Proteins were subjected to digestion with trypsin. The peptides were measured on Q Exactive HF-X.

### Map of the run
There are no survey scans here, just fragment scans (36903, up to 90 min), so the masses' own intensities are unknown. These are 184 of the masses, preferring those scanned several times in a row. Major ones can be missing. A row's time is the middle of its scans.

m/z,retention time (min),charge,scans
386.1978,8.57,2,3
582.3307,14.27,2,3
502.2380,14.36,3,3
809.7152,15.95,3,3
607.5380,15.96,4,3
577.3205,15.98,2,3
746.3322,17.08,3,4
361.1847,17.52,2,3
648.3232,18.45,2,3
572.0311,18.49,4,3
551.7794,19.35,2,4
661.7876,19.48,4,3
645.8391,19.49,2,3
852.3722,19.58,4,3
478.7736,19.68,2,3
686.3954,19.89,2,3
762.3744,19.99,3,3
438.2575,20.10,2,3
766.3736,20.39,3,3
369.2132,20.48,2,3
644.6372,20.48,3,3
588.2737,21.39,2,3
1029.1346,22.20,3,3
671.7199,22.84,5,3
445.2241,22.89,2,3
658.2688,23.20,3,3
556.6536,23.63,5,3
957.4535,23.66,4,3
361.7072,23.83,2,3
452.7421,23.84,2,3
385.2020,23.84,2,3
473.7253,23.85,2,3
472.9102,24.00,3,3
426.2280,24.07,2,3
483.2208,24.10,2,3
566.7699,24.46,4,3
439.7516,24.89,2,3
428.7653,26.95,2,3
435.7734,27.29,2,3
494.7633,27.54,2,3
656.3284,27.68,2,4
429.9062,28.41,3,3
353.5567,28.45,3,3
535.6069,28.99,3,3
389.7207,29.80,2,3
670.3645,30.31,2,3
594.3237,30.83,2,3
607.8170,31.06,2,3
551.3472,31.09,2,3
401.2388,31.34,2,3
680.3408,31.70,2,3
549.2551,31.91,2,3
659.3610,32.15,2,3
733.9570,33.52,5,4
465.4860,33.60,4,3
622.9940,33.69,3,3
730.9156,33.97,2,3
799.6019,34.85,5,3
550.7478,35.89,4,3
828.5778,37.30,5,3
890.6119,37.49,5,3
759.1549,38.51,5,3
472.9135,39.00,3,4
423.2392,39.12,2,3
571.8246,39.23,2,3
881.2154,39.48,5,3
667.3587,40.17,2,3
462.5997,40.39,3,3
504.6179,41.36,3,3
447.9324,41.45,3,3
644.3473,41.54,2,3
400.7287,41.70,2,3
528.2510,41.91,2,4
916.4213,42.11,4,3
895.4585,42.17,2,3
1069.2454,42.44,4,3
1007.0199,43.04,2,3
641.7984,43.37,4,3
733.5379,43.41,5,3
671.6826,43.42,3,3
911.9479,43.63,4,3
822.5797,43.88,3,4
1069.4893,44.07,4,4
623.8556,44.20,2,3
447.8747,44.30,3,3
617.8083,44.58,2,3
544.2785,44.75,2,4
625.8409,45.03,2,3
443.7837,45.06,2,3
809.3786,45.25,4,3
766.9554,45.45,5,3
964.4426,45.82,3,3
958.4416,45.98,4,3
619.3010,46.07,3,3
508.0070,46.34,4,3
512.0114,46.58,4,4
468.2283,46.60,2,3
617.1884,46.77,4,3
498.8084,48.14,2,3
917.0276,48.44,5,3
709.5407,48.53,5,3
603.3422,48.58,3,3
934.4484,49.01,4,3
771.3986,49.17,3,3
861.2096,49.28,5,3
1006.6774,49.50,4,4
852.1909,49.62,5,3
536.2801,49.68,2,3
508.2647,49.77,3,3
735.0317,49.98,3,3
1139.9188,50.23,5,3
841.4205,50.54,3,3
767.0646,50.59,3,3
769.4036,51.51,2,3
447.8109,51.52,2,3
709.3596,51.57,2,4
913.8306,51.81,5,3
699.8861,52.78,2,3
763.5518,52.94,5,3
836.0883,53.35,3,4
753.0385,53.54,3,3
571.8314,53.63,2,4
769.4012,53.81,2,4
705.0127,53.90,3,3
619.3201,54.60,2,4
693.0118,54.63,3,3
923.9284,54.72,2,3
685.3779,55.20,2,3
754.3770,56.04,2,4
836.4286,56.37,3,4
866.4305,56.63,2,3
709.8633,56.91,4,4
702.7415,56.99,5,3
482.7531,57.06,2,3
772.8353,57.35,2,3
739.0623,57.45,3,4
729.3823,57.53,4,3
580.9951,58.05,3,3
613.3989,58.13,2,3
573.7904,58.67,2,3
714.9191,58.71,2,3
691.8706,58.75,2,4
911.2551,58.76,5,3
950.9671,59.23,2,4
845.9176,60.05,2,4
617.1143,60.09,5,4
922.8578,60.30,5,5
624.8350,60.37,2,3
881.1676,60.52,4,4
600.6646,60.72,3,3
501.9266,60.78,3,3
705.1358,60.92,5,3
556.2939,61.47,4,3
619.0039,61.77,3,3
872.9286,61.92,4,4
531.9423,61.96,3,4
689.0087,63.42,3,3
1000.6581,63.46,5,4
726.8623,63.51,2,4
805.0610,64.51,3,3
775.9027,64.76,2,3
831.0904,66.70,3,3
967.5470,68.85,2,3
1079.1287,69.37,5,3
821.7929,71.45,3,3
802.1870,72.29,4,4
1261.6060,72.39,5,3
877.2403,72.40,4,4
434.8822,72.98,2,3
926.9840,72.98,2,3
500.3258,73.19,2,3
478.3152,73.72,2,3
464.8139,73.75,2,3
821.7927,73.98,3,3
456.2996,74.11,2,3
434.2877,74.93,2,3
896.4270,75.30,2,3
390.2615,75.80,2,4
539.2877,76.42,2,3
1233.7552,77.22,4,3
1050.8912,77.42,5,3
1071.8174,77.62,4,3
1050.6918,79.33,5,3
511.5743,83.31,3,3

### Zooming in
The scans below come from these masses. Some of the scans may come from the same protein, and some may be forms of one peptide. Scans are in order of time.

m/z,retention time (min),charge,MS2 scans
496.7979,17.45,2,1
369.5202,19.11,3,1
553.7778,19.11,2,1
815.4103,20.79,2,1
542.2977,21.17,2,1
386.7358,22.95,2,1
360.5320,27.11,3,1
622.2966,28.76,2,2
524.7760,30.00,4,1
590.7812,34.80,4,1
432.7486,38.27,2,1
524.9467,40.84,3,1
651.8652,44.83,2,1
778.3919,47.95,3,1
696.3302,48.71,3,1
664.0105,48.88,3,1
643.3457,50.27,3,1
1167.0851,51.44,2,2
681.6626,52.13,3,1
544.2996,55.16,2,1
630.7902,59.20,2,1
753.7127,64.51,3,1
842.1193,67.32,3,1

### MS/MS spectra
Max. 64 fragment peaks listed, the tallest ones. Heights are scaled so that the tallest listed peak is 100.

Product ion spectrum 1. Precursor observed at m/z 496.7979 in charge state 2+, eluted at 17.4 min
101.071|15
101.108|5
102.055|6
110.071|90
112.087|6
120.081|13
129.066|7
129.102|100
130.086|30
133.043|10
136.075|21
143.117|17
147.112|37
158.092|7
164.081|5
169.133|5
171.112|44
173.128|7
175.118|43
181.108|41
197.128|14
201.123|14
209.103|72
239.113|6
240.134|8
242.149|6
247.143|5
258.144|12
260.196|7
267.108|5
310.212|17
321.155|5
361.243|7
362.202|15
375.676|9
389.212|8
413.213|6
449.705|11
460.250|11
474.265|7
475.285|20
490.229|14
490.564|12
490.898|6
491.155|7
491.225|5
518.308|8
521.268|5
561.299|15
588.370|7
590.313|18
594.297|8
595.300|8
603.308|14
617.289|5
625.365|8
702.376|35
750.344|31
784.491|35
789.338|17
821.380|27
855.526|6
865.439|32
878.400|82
Ion assignments: {"147.11": "y1 +K", "362.20": "y3 +SQ", "475.29": "y4 +I", "588.37": "y5 +L", "784.49": "y7 +PV", "855.53": "y8 +A", "209.10": "b2 +HA", "518.31": "b5 +PVL", "129.10": "y1-H2O", "130.09": "y1-NH3", "258.14": "y2-NH3", "181.11": "a2", "310.21": "PVL internal", "101.07": "Imm-Q", "101.11": "Imm-K", "110.07": "Imm-H"}
Peptide call: HAPVLISQK, near certain

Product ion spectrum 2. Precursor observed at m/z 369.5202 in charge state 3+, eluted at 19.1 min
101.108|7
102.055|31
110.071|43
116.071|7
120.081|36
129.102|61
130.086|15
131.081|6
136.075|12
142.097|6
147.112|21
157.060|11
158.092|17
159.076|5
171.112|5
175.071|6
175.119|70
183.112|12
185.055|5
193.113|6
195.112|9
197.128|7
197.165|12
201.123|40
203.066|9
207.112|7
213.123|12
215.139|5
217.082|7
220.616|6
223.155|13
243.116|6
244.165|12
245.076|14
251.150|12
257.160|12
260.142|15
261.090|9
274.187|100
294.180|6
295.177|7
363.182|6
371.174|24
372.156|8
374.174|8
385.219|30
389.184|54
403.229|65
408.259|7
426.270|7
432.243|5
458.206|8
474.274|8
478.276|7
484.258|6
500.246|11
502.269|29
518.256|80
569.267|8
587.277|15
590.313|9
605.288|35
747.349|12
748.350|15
Ion assignments: {"175.12": "y1 +R", "274.19": "y2 +V", "403.23": "y3 +E", "518.26": "y4 +D", "605.29": "y5 +S", "260.14": "b2 +KM", "389.18": "b3 +E", "502.27": "b4 +L", "158.09": "y1-NH3", "257.16": "y2-NH3", "385.22": "y3-H2O", "193.11": "y3-H2O 2+", "500.25": "y4-H2O", "587.28": "y5-H2O", "243.12": "b2-NH3", "371.17": "b3-H2O", "372.16": "b3-NH3", "484.26": "b4-H2O", "458.21": "b8-NH3 2+", "101.11": "a1", "474.27": "a4", "175.07": "SD-CO internal", "183.11": "LS-H2O internal", "185.06": "SD-H2O internal", "201.12": "LS internal", "203.07": "SD internal", "217.08": "DE-CO internal", "245.08": "DE internal", "261.09": "ME internal", "374.17": "MEL internal", "102.06": "Imm-E"}
Peptide call: KMELSDEVR, near certain

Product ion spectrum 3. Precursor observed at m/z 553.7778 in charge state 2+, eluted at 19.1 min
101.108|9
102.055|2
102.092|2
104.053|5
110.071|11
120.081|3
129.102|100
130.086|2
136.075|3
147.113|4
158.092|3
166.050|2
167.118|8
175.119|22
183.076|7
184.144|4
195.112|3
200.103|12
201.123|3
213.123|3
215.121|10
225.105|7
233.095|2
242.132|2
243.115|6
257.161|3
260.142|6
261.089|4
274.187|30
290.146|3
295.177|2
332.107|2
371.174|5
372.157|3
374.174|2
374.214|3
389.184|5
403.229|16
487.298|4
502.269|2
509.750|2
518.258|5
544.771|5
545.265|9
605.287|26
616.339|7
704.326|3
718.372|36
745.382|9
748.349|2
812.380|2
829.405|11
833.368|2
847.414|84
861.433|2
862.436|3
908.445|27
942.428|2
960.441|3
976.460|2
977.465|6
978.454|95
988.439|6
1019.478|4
Same neutral mass as scan 2, at another charge and at about the same time. Recurring here: scan 2's b2, b3, b4, y1, y2, y3, y4 and y5.
Ion assignments: {"175.12": "y1 +R", "274.19": "y2 +V", "403.23": "y3 +E", "518.26": "y4 +D", "605.29": "y5 +S", "718.37": "y6 +L", "847.41": "y7 +E", "978.45": "y8 +M", "260.14": "b2 +KM", "389.18": "b3 +E", "502.27": "b4 +L", "704.33": "b6 +SD", "833.37": "b7 +E", "158.09": "y1-NH3", "257.16": "y2-NH3", "829.41": "y7-H2O", "960.44": "y8-H2O", "242.13": "b2-H2O", "243.12": "b2-NH3", "371.17": "b3-H2O", "372.16": "b3-NH3", "101.11": "a1", "544.77": "precursor-H2O 2+", "545.27": "precursor-NH3 2+", "201.12": "LS internal", "233.10": "ME-CO internal", "261.09": "ME internal", "332.11": "SDE internal", "374.17": "MEL internal", "102.06": "Imm-E", "104.05": "Imm-M"}
Peptide call: KMELSDEVR, near certain
Probably co-isolated: AQYEEIAQR (2+), giving b2 200.10, y3 374.21, y4 487.30, y5 616.34, y6 745.38, y7 908.45

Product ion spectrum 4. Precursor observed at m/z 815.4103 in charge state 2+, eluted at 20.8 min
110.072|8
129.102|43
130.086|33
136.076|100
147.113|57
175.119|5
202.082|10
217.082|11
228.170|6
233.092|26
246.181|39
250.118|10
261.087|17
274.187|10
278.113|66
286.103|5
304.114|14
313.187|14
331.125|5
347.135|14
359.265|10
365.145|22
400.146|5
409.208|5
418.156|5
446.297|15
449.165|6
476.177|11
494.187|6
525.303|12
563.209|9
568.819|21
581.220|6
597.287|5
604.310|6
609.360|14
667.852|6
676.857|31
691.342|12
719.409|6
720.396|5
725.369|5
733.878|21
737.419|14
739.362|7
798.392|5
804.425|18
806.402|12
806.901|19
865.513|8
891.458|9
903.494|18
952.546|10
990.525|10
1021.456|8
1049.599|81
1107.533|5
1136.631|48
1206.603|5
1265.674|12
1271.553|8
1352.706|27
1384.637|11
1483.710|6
Ion assignments: {"147.11": "y1 +K", "246.18": "y2 +V", "359.27": "y3 +L", "446.30": "y4 +S", "609.36": "y5 +Y", "737.42": "y6 +Q", "865.51": "y7 +K", "952.55": "y8 +S", "1049.60": "y9 +P", "525.30": "y9 2+", "1136.63": "y10 +S", "568.82": "y10 2+", "1265.67": "y11 +E", "1352.71": "y12 +S", "676.86": "y12 2+", "733.88": "y13 2+ +N", "278.11": "b2 +YN", "365.15": "b3 +S", "494.19": "b4 +E", "581.22": "b5 +S", "1021.46": "b9", "1271.55": "b11 +YS", "1384.64": "b12 +L", "1483.71": "b13 +V", "129.10": "y1-H2O", "130.09": "y1-NH3", "228.17": "y2-H2O", "719.41": "y6-H2O", "720.40": "y6-NH3", "667.85": "y12-H2O 2+", "725.37": "y13-NH3 2+", "261.09": "b2-NH3", "347.14": "b3-H2O", "476.18": "b4-H2O", "563.21": "b5-H2O", "250.12": "a2", "806.40": "precursor-H2O 2+", "806.90": "precursor-NH3 2+", "202.08": "NS internal", "217.08": "SE internal", "286.10": "SES-H2O internal", "304.11": "SES internal", "313.19": "PSK internal", "331.13": "NSE internal", "418.16": "NSES internal", "604.31": "PSKQY internal", "691.34": "PSKQYS internal", "136.08": "Imm-Y"}
Peptide call: YNSESPSKQYSLVK, near certain

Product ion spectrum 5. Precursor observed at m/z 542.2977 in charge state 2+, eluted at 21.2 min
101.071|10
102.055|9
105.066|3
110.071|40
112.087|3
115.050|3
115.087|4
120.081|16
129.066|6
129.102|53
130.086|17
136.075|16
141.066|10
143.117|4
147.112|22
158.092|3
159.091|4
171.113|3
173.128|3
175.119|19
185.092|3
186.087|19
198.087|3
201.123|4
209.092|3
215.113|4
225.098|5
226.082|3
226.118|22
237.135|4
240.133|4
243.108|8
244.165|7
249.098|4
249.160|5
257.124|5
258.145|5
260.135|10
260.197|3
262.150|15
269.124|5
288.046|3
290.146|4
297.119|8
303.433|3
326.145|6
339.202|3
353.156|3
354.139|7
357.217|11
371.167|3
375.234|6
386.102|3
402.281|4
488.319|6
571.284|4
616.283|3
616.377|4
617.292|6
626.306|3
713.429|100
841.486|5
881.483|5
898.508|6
Ion assignments: {"175.12": "y1 +R", "262.15": "y2 +S", "375.23": "y3 +I", "488.32": "y4 +L", "616.38": "y5 +Q", "713.43": "y6 +P", "357.22": "y6 2+", "841.49": "y7 +Q", "898.51": "y8 +G", "115.05": "b2 +GG", "186.09": "b3 +A", "243.11": "b4 +G", "371.17": "b5 +Q", "881.48": "y8-NH3", "225.10": "b4-H2O", "353.16": "b5-H2O", "354.14": "b5-NH3", "158.09": "a3", "215.11": "a4", "257.12": "AGQ internal", "339.20": "PQL internal", "101.07": "Imm-Q", "112.09": "Imm-R-NH3"}
Peptide call: GGAGQPQLISR, near certain

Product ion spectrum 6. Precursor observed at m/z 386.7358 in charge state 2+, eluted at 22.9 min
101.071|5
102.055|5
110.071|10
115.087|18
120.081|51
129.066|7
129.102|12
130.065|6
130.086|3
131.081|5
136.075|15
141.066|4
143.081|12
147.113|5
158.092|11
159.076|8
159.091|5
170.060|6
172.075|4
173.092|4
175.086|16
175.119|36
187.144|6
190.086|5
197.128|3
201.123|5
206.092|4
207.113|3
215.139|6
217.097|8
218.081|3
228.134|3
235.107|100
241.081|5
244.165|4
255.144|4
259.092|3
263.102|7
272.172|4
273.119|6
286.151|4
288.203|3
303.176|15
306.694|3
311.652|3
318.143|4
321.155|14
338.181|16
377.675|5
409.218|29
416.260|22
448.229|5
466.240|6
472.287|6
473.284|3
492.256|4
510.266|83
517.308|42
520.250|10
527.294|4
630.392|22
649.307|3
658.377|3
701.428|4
Ion assignments: {"175.12": "y1 +R", "303.18": "y2 +Q", "416.26": "y3 +L", "517.31": "y4 +T", "630.39": "y5 +L", "701.43": "y6 +A", "143.08": "b2 +AA", "158.09": "y1-NH3", "286.15": "y2-NH3", "306.69": "y5-H2O 2+", "115.09": "a2", "101.07": "Imm-Q"}
Peptide call: AALTLQR, long shot or AAITLQR, long shot or AALTIQR, long shot
The sequence fits with Ile and with Leu.
Protein: Unconventional myosin-XV (MYO15A, Q9UKN7)

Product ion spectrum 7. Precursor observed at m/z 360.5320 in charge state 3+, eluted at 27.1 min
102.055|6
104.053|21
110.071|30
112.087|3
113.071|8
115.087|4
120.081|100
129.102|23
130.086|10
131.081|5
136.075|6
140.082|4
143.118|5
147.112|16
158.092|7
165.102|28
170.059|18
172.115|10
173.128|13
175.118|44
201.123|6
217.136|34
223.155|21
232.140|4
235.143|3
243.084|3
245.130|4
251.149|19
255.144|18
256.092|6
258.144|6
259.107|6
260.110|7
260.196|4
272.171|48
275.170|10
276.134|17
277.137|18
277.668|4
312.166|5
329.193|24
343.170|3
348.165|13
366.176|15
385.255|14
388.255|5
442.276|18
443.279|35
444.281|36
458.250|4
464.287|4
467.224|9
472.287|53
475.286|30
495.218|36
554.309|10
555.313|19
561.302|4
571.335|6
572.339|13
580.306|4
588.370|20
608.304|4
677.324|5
Ion assignments: {"175.12": "y1 +R", "272.17": "y2 +P", "385.26": "y3 +L", "472.29": "y4 +S", "251.15": "b2 +HI", "366.18": "b3 +D", "495.22": "b4 +E", "608.30": "b5 +L", "158.09": "y1-NH3", "255.14": "y2-NH3", "677.32": "b6-H2O", "223.16": "a2", "467.22": "a4", "580.31": "a5", "102.06": "Imm-E", "110.07": "Imm-H", "112.09": "Imm-R-NH3"}
Peptide call: HIDELSLPR, near certain

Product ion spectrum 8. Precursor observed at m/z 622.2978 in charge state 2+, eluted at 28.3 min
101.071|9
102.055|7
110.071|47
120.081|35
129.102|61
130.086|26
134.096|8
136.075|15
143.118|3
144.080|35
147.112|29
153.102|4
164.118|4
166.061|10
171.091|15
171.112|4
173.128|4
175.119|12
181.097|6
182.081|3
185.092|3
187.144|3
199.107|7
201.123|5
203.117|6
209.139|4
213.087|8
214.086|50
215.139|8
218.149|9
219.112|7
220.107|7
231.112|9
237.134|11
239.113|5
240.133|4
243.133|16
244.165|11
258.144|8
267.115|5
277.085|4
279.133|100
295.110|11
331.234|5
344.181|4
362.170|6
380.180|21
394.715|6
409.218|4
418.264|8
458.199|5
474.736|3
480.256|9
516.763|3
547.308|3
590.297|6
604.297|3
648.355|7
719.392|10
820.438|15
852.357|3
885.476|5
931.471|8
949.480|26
Ion assignments: {"147.11": "y1 +K", "218.15": "y2 +A", "331.23": "y3 +L", "418.26": "y4 +S", "547.31": "y5 +E", "648.36": "y6 +T", "719.39": "y7 +A", "820.44": "y8 +T", "949.48": "y9 +E", "295.11": "b2 +FM[+15.9949]", "129.10": "y1-H2O", "130.09": "y1-NH3", "201.12": "y2-NH3", "931.47": "y9-H2O", "231.11": "b2-CH4SO", "267.12": "a2", "590.30": "precursor-CH4SO 2+", "102.06": "Imm-E", "120.08": "Imm-F"}
Peptide call: FM[+15.9949]ETATESLAK, near certain

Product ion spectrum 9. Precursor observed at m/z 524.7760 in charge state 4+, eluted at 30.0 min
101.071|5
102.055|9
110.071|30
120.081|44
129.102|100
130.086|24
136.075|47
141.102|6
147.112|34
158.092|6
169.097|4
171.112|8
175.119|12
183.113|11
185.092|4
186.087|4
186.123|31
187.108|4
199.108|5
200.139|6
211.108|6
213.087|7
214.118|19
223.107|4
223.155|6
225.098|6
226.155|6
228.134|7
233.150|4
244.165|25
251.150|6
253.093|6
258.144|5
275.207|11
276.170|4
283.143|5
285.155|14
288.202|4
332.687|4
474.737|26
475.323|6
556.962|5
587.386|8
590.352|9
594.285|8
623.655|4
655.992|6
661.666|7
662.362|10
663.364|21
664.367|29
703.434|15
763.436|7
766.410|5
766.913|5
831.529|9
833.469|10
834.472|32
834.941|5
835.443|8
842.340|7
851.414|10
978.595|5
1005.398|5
Ion assignments: {"147.11": "y1 +K", "275.21": "y2 +K", "475.32": "y4 +TV", "590.35": "y5 +D", "703.43": "y6 +I", "831.53": "y7 +K", "978.60": "y8 +F", "766.41": "y13 2+", "834.94": "y14 2+ +H", "556.96": "y14 3+", "623.66": "y16 3+ +AE", "661.67": "y17 3+ +N", "228.13": "b2 +LN", "283.14": "b5 2+ +AEH", "129.10": "y1-H2O", "130.09": "y1-NH3", "211.11": "b2-NH3", "200.14": "a2", "102.06": "Imm-E", "110.07": "Imm-H", "120.08": "Imm-F", "136.08": "Imm-Y", "766.91": "y13 2+ isotope", "835.44": "y14 2+ isotope"}
Peptide call: LNAEHDGAFYFKIDTVKK, near certain

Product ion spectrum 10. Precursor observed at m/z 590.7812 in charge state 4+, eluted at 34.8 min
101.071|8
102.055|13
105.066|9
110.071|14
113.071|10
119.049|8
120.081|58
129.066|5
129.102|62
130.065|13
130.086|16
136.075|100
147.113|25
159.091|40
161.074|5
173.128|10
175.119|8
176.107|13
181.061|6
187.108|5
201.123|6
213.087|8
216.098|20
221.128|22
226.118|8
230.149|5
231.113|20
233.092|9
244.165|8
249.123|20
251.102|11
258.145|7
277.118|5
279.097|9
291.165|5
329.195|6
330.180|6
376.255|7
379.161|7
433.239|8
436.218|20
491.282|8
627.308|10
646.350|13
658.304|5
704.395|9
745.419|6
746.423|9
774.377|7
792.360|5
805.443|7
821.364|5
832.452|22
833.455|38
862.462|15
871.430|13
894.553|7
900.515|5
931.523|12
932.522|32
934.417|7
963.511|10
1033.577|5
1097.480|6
Ion assignments: {"147.11": "y1 +K", "376.26": "y3 +TK", "491.28": "y4 +D", "704.40": "y6 +NV", "805.44": "y7 +T", "862.46": "y8 +G", "963.51": "y9 +T", "279.10": "b2 +YD", "821.36": "b7", "1097.48": "b9 +FE", "129.10": "y1-H2O", "130.09": "y1-NH3", "251.10": "a2", "102.06": "Imm-E", "120.08": "Imm-F", "136.08": "Imm-Y", "159.09": "Imm-W"}
Peptide call: YDGDKIEFEWNTGTNVDTKK, near certain
Probably co-isolated: FTVSVNVAAGSK (2+), giving b2 249.12, y3 291.17, y5 433.24, y7 646.35, y8 745.42, y9 832.45, y10 931.52

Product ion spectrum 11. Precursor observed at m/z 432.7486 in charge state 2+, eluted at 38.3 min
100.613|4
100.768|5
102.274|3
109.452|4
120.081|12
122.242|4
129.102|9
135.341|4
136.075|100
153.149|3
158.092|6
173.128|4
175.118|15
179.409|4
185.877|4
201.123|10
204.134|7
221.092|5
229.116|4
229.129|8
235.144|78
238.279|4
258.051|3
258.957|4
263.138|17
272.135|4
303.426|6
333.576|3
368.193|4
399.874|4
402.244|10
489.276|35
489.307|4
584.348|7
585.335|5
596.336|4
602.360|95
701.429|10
Ion assignments: {"175.12": "y1 +R", "402.24": "y3 +LN", "489.28": "y4 +S", "602.36": "y5 +L", "701.43": "y6 +V", "263.14": "b2 +YV", "158.09": "y1-NH3", "272.14": "y2-NH3", "584.35": "y5-H2O", "585.34": "y5-NH3", "235.14": "a2", "173.13": "LS-CO internal", "201.12": "LS internal", "136.08": "Imm-Y"}
Peptide call: YVLSLNR, near certain

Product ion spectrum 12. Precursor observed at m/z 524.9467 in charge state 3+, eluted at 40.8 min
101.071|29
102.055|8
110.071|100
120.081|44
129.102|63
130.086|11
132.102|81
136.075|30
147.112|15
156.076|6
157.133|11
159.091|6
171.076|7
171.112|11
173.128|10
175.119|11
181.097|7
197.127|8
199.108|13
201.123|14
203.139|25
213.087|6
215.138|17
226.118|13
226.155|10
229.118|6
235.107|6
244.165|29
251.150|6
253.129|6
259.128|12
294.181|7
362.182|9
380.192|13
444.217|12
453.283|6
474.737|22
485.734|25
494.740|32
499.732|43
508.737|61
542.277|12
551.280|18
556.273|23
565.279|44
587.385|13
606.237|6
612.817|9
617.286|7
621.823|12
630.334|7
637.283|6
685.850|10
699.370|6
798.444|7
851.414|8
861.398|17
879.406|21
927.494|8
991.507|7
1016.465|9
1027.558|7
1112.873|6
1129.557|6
Ion assignments: {"132.10": "y1 +L", "203.14": "y2 +A", "380.19": "b3 +EIH", "259.13": "b4 2+ +H", "879.41": "b7 +SFQ", "1016.47": "b8 +H", "508.74": "b8 2+", "1129.56": "b9 +L", "565.28": "b9 2+", "621.82": "b10 2+ +L", "685.85": "b11 2+ +Q", "362.18": "b3-H2O", "861.40": "b7-H2O", "499.73": "b8-H2O 2+", "556.27": "b9-H2O 2+", "612.82": "b10-H2O 2+", "102.06": "a1", "215.14": "a2", "851.41": "a7", "235.11": "SF internal", "251.15": "IH internal", "101.07": "Imm-Q", "110.07": "Imm-H", "120.08": "Imm-F"}
Peptide call: EIHHSFQHLLQAL, near certain

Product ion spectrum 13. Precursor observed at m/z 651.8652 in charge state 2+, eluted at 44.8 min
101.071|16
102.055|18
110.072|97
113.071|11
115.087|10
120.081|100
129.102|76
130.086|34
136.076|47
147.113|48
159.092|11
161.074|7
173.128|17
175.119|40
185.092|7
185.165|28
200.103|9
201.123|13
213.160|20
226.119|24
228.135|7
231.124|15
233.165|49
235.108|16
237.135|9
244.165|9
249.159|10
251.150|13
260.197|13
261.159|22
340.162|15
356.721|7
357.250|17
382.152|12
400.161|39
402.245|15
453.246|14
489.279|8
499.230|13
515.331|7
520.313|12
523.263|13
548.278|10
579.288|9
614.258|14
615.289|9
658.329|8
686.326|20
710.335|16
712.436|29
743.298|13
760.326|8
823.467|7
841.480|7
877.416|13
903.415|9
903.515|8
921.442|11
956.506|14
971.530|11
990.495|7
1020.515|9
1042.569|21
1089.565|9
Ion assignments: {"147.11": "y1 +K", "260.20": "y2 +L", "357.25": "y3 +P", "520.31": "y4 +Y", "971.53": "y8", "1042.57": "y9 +A", "261.16": "b2 +FL", "129.10": "y1-H2O", "130.09": "y1-NH3", "233.17": "a2", "110.07": "Imm-H", "120.08": "Imm-F", "136.08": "Imm-Y"}
Peptide call: FLASNLHYPLK, near certain

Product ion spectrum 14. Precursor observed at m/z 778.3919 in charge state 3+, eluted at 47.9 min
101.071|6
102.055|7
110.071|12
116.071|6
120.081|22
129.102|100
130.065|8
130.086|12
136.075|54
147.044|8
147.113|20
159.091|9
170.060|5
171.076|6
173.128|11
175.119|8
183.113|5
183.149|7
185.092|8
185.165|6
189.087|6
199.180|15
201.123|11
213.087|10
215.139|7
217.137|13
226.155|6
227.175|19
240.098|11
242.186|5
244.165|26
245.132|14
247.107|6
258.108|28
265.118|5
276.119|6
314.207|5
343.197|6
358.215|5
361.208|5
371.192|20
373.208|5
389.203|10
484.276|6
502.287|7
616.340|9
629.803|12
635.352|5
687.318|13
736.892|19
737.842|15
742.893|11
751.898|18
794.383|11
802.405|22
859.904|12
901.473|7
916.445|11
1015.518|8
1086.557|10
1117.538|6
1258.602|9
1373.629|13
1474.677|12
Ion assignments: {"147.11": "y1 +K", "373.21": "y3 +PE", "616.34": "y5 +SR", "802.41": "y7 +GE", "901.47": "y8 +V", "1015.52": "y9 +N", "1086.56": "y10 +A", "1258.60": "y12 +GD", "629.80": "y12 2+", "1373.63": "y13 +D", "687.32": "y13 2+", "1474.68": "y14 +T", "737.84": "y14 2+", "794.38": "y15 2+ +L", "859.90": "y16 2+ +M", "916.45": "y17 2+ +I", "189.09": "b2 +ST", "276.12": "b3 +S", "389.20": "b4 +I", "502.29": "b5 +I", "129.10": "y1-H2O", "130.09": "y1-NH3", "171.08": "b2-H2O", "258.11": "b3-H2O", "371.19": "b4-H2O", "484.28": "b5-H2O", "361.21": "a4", "314.21": "SII internal", "358.22": "IIM internal", "102.06": "Imm-E"}
Peptide call: STSIIIMLTDGDANVGESRPEK, near certain

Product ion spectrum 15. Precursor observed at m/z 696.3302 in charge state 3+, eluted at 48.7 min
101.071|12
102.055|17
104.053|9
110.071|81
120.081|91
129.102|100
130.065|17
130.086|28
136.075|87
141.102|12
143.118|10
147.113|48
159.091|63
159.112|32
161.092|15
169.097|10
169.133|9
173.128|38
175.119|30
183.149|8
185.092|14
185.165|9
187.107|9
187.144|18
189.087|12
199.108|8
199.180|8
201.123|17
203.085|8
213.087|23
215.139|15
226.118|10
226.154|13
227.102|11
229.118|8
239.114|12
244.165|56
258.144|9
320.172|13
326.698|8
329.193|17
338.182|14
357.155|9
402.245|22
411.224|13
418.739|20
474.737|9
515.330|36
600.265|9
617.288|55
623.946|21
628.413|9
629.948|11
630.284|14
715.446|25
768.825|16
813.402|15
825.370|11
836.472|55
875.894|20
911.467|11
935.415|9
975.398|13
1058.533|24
Ion assignments: {"147.11": "y1 +K", "411.22": "y3 +TY", "911.47": "y7", "1058.53": "y8 +F", "813.40": "y14 2+", "189.09": "b2 +TS", "630.28": "b6", "129.10": "y1-H2O", "130.09": "y1-NH3", "357.16": "b3-H2O", "161.09": "a2", "226.12": "PAG internal", "102.06": "Imm-E", "110.07": "Imm-H", "120.08": "Imm-F", "136.08": "Imm-Y", "159.09": "Imm-W"}
Peptide call: TSWSPAGENVFSYHITYK, very likely

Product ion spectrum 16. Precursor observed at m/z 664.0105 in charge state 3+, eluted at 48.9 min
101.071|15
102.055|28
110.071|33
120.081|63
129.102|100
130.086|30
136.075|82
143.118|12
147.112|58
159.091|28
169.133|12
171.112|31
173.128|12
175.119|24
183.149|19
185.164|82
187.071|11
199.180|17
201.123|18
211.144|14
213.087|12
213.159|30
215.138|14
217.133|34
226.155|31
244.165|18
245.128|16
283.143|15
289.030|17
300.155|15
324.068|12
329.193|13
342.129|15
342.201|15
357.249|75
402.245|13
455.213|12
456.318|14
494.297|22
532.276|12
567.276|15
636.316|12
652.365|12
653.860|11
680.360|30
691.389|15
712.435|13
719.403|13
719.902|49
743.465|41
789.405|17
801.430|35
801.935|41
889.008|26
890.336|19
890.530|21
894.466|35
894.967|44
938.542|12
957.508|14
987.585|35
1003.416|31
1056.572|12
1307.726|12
Ion assignments: {"147.11": "y1 +K", "357.25": "y3 +PL", "456.32": "y4 +V", "743.47": "y7 +STV", "890.53": "y8 +F", "987.59": "y9 +P", "494.30": "y9 2+", "324.07": "b2 +TC[+119.0041]", "890.34": "b7", "1003.42": "b8 +L", "129.10": "y1-H2O", "130.09": "y1-NH3", "342.13": "PDE internal", "455.21": "PDEL internal", "532.28": "PFSTV internal", "567.28": "PKPDE internal", "680.36": "PKPDEL internal", "102.06": "Imm-E", "120.08": "Imm-F"}
Peptide call: TC[+119.0041]PKPDELPFSTVVPLK, very likely

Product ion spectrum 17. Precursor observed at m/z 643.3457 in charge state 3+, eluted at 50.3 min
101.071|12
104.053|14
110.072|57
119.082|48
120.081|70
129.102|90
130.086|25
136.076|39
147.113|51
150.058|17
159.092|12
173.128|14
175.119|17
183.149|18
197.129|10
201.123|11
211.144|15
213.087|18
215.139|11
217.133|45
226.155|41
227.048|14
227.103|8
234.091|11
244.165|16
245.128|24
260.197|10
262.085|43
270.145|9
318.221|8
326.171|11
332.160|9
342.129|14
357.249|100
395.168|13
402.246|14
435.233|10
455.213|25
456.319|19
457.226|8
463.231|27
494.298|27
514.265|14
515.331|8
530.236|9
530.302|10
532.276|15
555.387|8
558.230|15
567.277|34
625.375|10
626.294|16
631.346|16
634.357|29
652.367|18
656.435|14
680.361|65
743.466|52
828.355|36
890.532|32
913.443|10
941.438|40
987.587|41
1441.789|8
Compared with scan 16, the neutral mass is about 61.99 Da lighter. Shared peaks include that scan's y1, y3, y4, y7, y8, y9 and y9 2+. Shifted by that mass: that scan's b7 to 828.36, b8 to 941.44.
Ion assignments: {"147.11": "y1 +K", "260.20": "y2 +L", "357.25": "y3 +P", "456.32": "y4 +V", "555.39": "y5 +V", "656.44": "y6 +T", "743.47": "y7 +S", "890.53": "y8 +F", "987.59": "y9 +P", "494.30": "y9 2+", "1441.79": "y13", "262.09": "b2 +TC[+57.0215]", "828.36": "b7", "941.44": "b8 +L", "129.10": "y1-H2O", "130.09": "y1-NH3", "234.09": "a2", "913.44": "a8", "332.16": "PFS internal", "342.13": "PDE internal", "455.21": "PDEL internal", "532.28": "PFSTV internal", "567.28": "PKPDE internal", "631.35": "PFSTVV internal", "680.36": "PKPDEL internal", "120.08": "Imm-F"}
Peptide call: TC[+57.0215]PKPDELPFSTVVPLK, near certain

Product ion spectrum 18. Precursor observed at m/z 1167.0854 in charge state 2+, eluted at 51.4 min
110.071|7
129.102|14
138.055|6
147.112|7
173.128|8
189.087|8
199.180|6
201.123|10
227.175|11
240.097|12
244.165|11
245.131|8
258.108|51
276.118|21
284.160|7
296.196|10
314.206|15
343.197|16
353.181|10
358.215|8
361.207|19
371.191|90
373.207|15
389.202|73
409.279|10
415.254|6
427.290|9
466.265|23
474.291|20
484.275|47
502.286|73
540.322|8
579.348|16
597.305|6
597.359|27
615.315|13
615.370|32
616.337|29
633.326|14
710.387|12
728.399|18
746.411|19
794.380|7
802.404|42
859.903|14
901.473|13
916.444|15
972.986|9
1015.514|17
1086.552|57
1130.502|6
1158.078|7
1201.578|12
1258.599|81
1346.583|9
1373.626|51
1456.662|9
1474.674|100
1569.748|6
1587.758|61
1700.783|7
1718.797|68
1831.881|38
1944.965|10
Same neutral mass as scan 14, at another charge, but 3 min later. Shared peaks include that scan's y9, y10, y12, y13, y14, y15 2+, y16 2+ and y17 2+.
Ion assignments: {"147.11": "y1 +K", "373.21": "y3 +PE", "616.34": "y5 +SR", "802.40": "y7 +GE", "901.47": "y8 +V", "1015.51": "y9 +N", "1086.55": "y10 +A", "1201.58": "y11 +D", "1258.60": "y12 +G", "1373.63": "y13 +D", "1474.67": "y14 +T", "1587.76": "y15 +L", "794.38": "y15 2+", "1718.80": "y16 +M", "859.90": "y16 2+", "1831.88": "y17 +I", "916.44": "y17 2+", "1944.97": "y18 +I", "972.99": "y18 2+", "189.09": "b2 +ST", "276.12": "b3 +S", "389.20": "b4 +I", "502.29": "b5 +I", "615.37": "b6 +I", "746.41": "b7 +M", "129.10": "y1-H2O", "1456.66": "y14-H2O", "1569.75": "y15-H2O", "258.11": "b3-H2O", "371.19": "b4-H2O", "484.28": "b5-H2O", "597.36": "b6-H2O", "728.40": "b7-H2O", "361.21": "a4", "474.29": "a5", "1158.08": "precursor-H2O 2+", "173.13": "SI-CO internal", "199.18": "II-CO internal", "201.12": "SI internal", "227.18": "II internal", "245.13": "IM internal", "296.20": "SII-H2O internal", "314.21": "SII internal", "358.22": "IIM internal", "415.25": "TSII internal", "427.29": "SIII internal"}
Peptide call: STSIIIMLTDGDANVGESRPEK, near certain

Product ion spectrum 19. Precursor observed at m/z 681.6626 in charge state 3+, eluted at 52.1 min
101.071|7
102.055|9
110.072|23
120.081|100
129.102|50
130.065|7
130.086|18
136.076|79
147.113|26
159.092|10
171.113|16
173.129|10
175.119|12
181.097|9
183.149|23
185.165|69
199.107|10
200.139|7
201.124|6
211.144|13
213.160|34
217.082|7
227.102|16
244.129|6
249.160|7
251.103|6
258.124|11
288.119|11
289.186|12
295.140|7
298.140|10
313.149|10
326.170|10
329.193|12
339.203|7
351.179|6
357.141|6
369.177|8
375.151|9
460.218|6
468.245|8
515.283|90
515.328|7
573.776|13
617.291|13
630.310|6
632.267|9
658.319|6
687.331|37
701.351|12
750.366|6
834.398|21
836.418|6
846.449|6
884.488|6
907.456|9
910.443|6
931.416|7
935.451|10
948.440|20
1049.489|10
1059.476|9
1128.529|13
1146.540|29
Ion assignments: {"147.11": "y1 +K", "289.19": "y3 +AA", "515.28": "y5 +PE", "630.31": "y6 +D", "687.33": "y7 +G", "834.40": "y8 +F", "948.44": "y9 +N", "1049.49": "y10 +T", "1146.54": "y11 +P", "573.78": "y11 2+", "213.16": "b2 +VL", "750.37": "b7", "129.10": "y1-H2O", "130.09": "y1-NH3", "200.14": "y2-H2O", "201.12": "y2-NH3", "931.42": "y9-NH3", "1128.53": "y11-H2O", "185.17": "a2", "171.11": "PT-CO internal", "181.10": "PT-H2O internal", "199.11": "PT internal", "217.08": "SE internal", "227.10": "PE internal", "251.10": "YS internal", "288.12": "SEA internal", "295.14": "PTN-H2O internal", "298.14": "PEA internal", "313.15": "PTN internal", "369.18": "PEAA internal", "375.15": "SSEA internal", "460.22": "FPTN internal", "632.27": "PTNFGD internal", "102.06": "Imm-E", "120.08": "Imm-F", "136.08": "Imm-Y"}
Peptide call: VLYSSEAFPTNFGDPEAAK, near certain

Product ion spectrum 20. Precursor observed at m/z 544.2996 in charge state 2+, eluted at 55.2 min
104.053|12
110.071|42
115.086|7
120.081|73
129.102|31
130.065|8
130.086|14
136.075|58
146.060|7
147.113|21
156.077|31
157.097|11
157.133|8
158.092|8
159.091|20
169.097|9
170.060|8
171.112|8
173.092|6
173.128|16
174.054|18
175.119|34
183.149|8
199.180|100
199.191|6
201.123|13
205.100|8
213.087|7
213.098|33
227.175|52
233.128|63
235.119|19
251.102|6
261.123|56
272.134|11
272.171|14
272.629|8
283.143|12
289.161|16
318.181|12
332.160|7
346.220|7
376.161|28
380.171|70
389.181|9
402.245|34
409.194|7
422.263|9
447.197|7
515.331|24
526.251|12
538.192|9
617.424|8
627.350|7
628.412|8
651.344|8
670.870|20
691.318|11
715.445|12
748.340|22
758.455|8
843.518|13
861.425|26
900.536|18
Ion assignments: {"156.08": "y1 +H", "213.10": "y2 +G", "376.16": "y3 +Y", "447.20": "y4 +A", "272.63": "y5 2+ +P", "691.32": "y6 +F", "748.34": "y7 +G", "861.43": "y8 +I", "227.18": "b2 +LI", "199.18": "a2", "318.18": "IGF internal", "332.16": "PAY internal", "389.18": "PAYG internal", "110.07": "Imm-H", "120.08": "Imm-F", "136.08": "Imm-Y"}
Peptide call: LIIGFPAYGH, near certain

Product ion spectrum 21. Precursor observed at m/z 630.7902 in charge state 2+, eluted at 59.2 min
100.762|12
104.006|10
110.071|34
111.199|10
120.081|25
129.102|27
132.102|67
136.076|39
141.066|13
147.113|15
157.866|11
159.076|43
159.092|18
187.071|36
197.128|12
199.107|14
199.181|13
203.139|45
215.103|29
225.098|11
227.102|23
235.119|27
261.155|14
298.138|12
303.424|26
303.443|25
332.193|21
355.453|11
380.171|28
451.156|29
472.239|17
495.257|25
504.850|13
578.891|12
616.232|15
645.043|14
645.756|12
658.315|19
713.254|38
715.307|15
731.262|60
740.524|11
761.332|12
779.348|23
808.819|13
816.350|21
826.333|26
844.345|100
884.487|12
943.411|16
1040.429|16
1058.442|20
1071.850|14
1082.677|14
Ion assignments: {"132.10": "y1 +L", "203.14": "y2 +A", "616.23": "b5", "731.26": "b6 +D", "844.35": "b7 +L", "943.41": "b8 +V", "1058.44": "b9 +D", "451.16": "b4-H2O", "713.25": "b6-H2O", "826.33": "b7-H2O", "1040.43": "b9-H2O", "816.35": "a7", "110.07": "Imm-H", "120.08": "Imm-F"}
Peptide call: ESHDFDLVDAL, near certain

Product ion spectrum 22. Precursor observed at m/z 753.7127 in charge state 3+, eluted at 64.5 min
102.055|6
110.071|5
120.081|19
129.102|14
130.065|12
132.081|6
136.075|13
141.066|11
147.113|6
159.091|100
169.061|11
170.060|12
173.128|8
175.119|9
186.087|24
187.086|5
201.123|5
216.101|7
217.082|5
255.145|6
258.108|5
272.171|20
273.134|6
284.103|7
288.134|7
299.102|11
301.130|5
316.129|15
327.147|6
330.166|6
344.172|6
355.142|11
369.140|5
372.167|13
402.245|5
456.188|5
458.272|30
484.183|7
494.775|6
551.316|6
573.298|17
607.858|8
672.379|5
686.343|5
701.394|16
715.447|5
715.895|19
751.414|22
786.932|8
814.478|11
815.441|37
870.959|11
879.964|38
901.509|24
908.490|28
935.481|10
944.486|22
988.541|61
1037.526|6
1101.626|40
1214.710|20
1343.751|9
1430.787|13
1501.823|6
Ion assignments: {"175.12": "y1 +R", "272.17": "y2 +P", "458.27": "y4 +SV", "573.30": "y5 +D", "701.39": "y6 +K", "814.48": "y7 +L", "901.51": "y8 +S", "988.54": "y9 +S", "494.78": "y9 2+", "1101.63": "y10 +L", "551.32": "y10 2+", "1214.71": "y11 +L", "607.86": "y11 2+", "1343.75": "y12 +E", "672.38": "y12 2+", "1430.79": "y13 +S", "715.90": "y13 2+", "1501.82": "y14 +A", "751.41": "y14 2+", "786.93": "y15 2+ +A", "815.44": "y16 2+ +G", "879.96": "y17 2+ +E", "944.49": "y18 2+ +E", "1037.53": "y19 2+ +W", "186.09": "b2 +AN", "372.17": "b3 +W", "255.15": "y2-NH3", "870.96": "y17-H2O 2+", "935.48": "y18-H2O 2+", "169.06": "b2-NH3", "355.14": "b3-NH3", "484.18": "b4-NH3", "344.17": "a3", "173.13": "LS-CO internal", "201.12": "LS internal", "217.08": "SE internal", "258.11": "EGA internal", "273.13": "NW-CO internal", "288.13": "WE-CO internal", "301.13": "NW internal", "316.13": "WE internal", "330.17": "SEL internal", "102.06": "Imm-E", "159.09": "Imm-W"}
Peptide call: ANWEEGAASELLSSLKDSVPR, near certain

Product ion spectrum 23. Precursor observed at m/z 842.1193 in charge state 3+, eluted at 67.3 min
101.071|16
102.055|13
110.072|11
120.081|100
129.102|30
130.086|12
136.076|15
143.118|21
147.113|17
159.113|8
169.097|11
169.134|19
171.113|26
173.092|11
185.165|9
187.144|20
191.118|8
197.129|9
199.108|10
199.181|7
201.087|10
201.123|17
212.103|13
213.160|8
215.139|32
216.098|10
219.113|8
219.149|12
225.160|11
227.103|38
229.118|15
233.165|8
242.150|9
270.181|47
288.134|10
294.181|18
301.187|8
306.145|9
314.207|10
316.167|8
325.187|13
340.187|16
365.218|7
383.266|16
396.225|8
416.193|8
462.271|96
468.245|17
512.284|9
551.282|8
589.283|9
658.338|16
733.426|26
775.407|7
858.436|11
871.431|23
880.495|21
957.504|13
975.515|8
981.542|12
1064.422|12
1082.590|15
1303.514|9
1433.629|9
Ion assignments: {"147.11": "y1 +K", "294.18": "y2 +F", "365.22": "y3 +A", "462.27": "y4 +P", "733.43": "y7 +GTI", "880.50": "y8 +F", "981.54": "y9 +T", "1082.59": "y10 +T", "215.14": "b2 +TL", "314.21": "b3 +V", "975.52": "b9", "129.10": "y1-H2O", "130.09": "y1-NH3", "197.13": "b2-H2O", "858.44": "b8-H2O", "957.50": "b9-H2O", "187.14": "a2", "169.10": "PA internal", "185.17": "LV-CO internal", "191.12": "AF-CO internal", "199.11": "PE-CO internal", "201.12": "TV internal", "213.16": "LV internal", "219.11": "AF internal", "227.10": "PE internal", "229.12": "VE internal", "242.15": "IQ internal", "288.13": "GFT-H2O internal", "306.15": "GFT internal", "316.17": "PAF internal", "340.19": "PEI internal", "468.25": "PEIQ internal", "101.07": "Imm-Q", "102.06": "Imm-E", "120.08": "Imm-F"}
Peptide call: TLVEQGFTVPEIQTTFGTIPAFK, near certain

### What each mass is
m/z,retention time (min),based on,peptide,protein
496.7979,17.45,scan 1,HAPVLISQK,-
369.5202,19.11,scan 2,KMELSDEVR,-
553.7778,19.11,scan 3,KMELSDEVR,-
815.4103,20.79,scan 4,YNSESPSKQYSLVK,-
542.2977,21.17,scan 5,GGAGQPQLISR,-
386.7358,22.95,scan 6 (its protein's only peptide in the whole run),AALTLQR (I or L uncertain),MYO15A (rests on one peptide)
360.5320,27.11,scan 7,HIDELSLPR,-
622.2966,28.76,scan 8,FM[+15.9949]ETATESLAK,-
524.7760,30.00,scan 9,LNAEHDGAFYFKIDTVKK,-
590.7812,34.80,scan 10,YDGDKIEFEWNTGTNVDTKK,-
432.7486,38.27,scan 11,YVLSLNR,-
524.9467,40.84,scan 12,EIHHSFQHLLQAL,-
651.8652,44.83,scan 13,FLASNLHYPLK,-
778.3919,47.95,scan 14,STSIIIMLTDGDANVGESRPEK,-
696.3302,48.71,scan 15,TSWSPAGENVFSYHITYK,-
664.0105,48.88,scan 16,TC[+119.0041]PKPDELPFSTVVPLK,-
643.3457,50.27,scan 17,TC[+57.0215]PKPDELPFSTVVPLK,-
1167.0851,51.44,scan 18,STSIIIMLTDGDANVGESRPEK,-
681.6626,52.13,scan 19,VLYSSEAFPTNFGDPEAAK,-
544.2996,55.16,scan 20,LIIGFPAYGH,-
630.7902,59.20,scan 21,ESHDFDLVDAL,-
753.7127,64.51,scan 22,ANWEEGAASELLSSLKDSVPR,-
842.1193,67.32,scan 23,TLVEQGFTVPEIQTTFGTIPAFK,-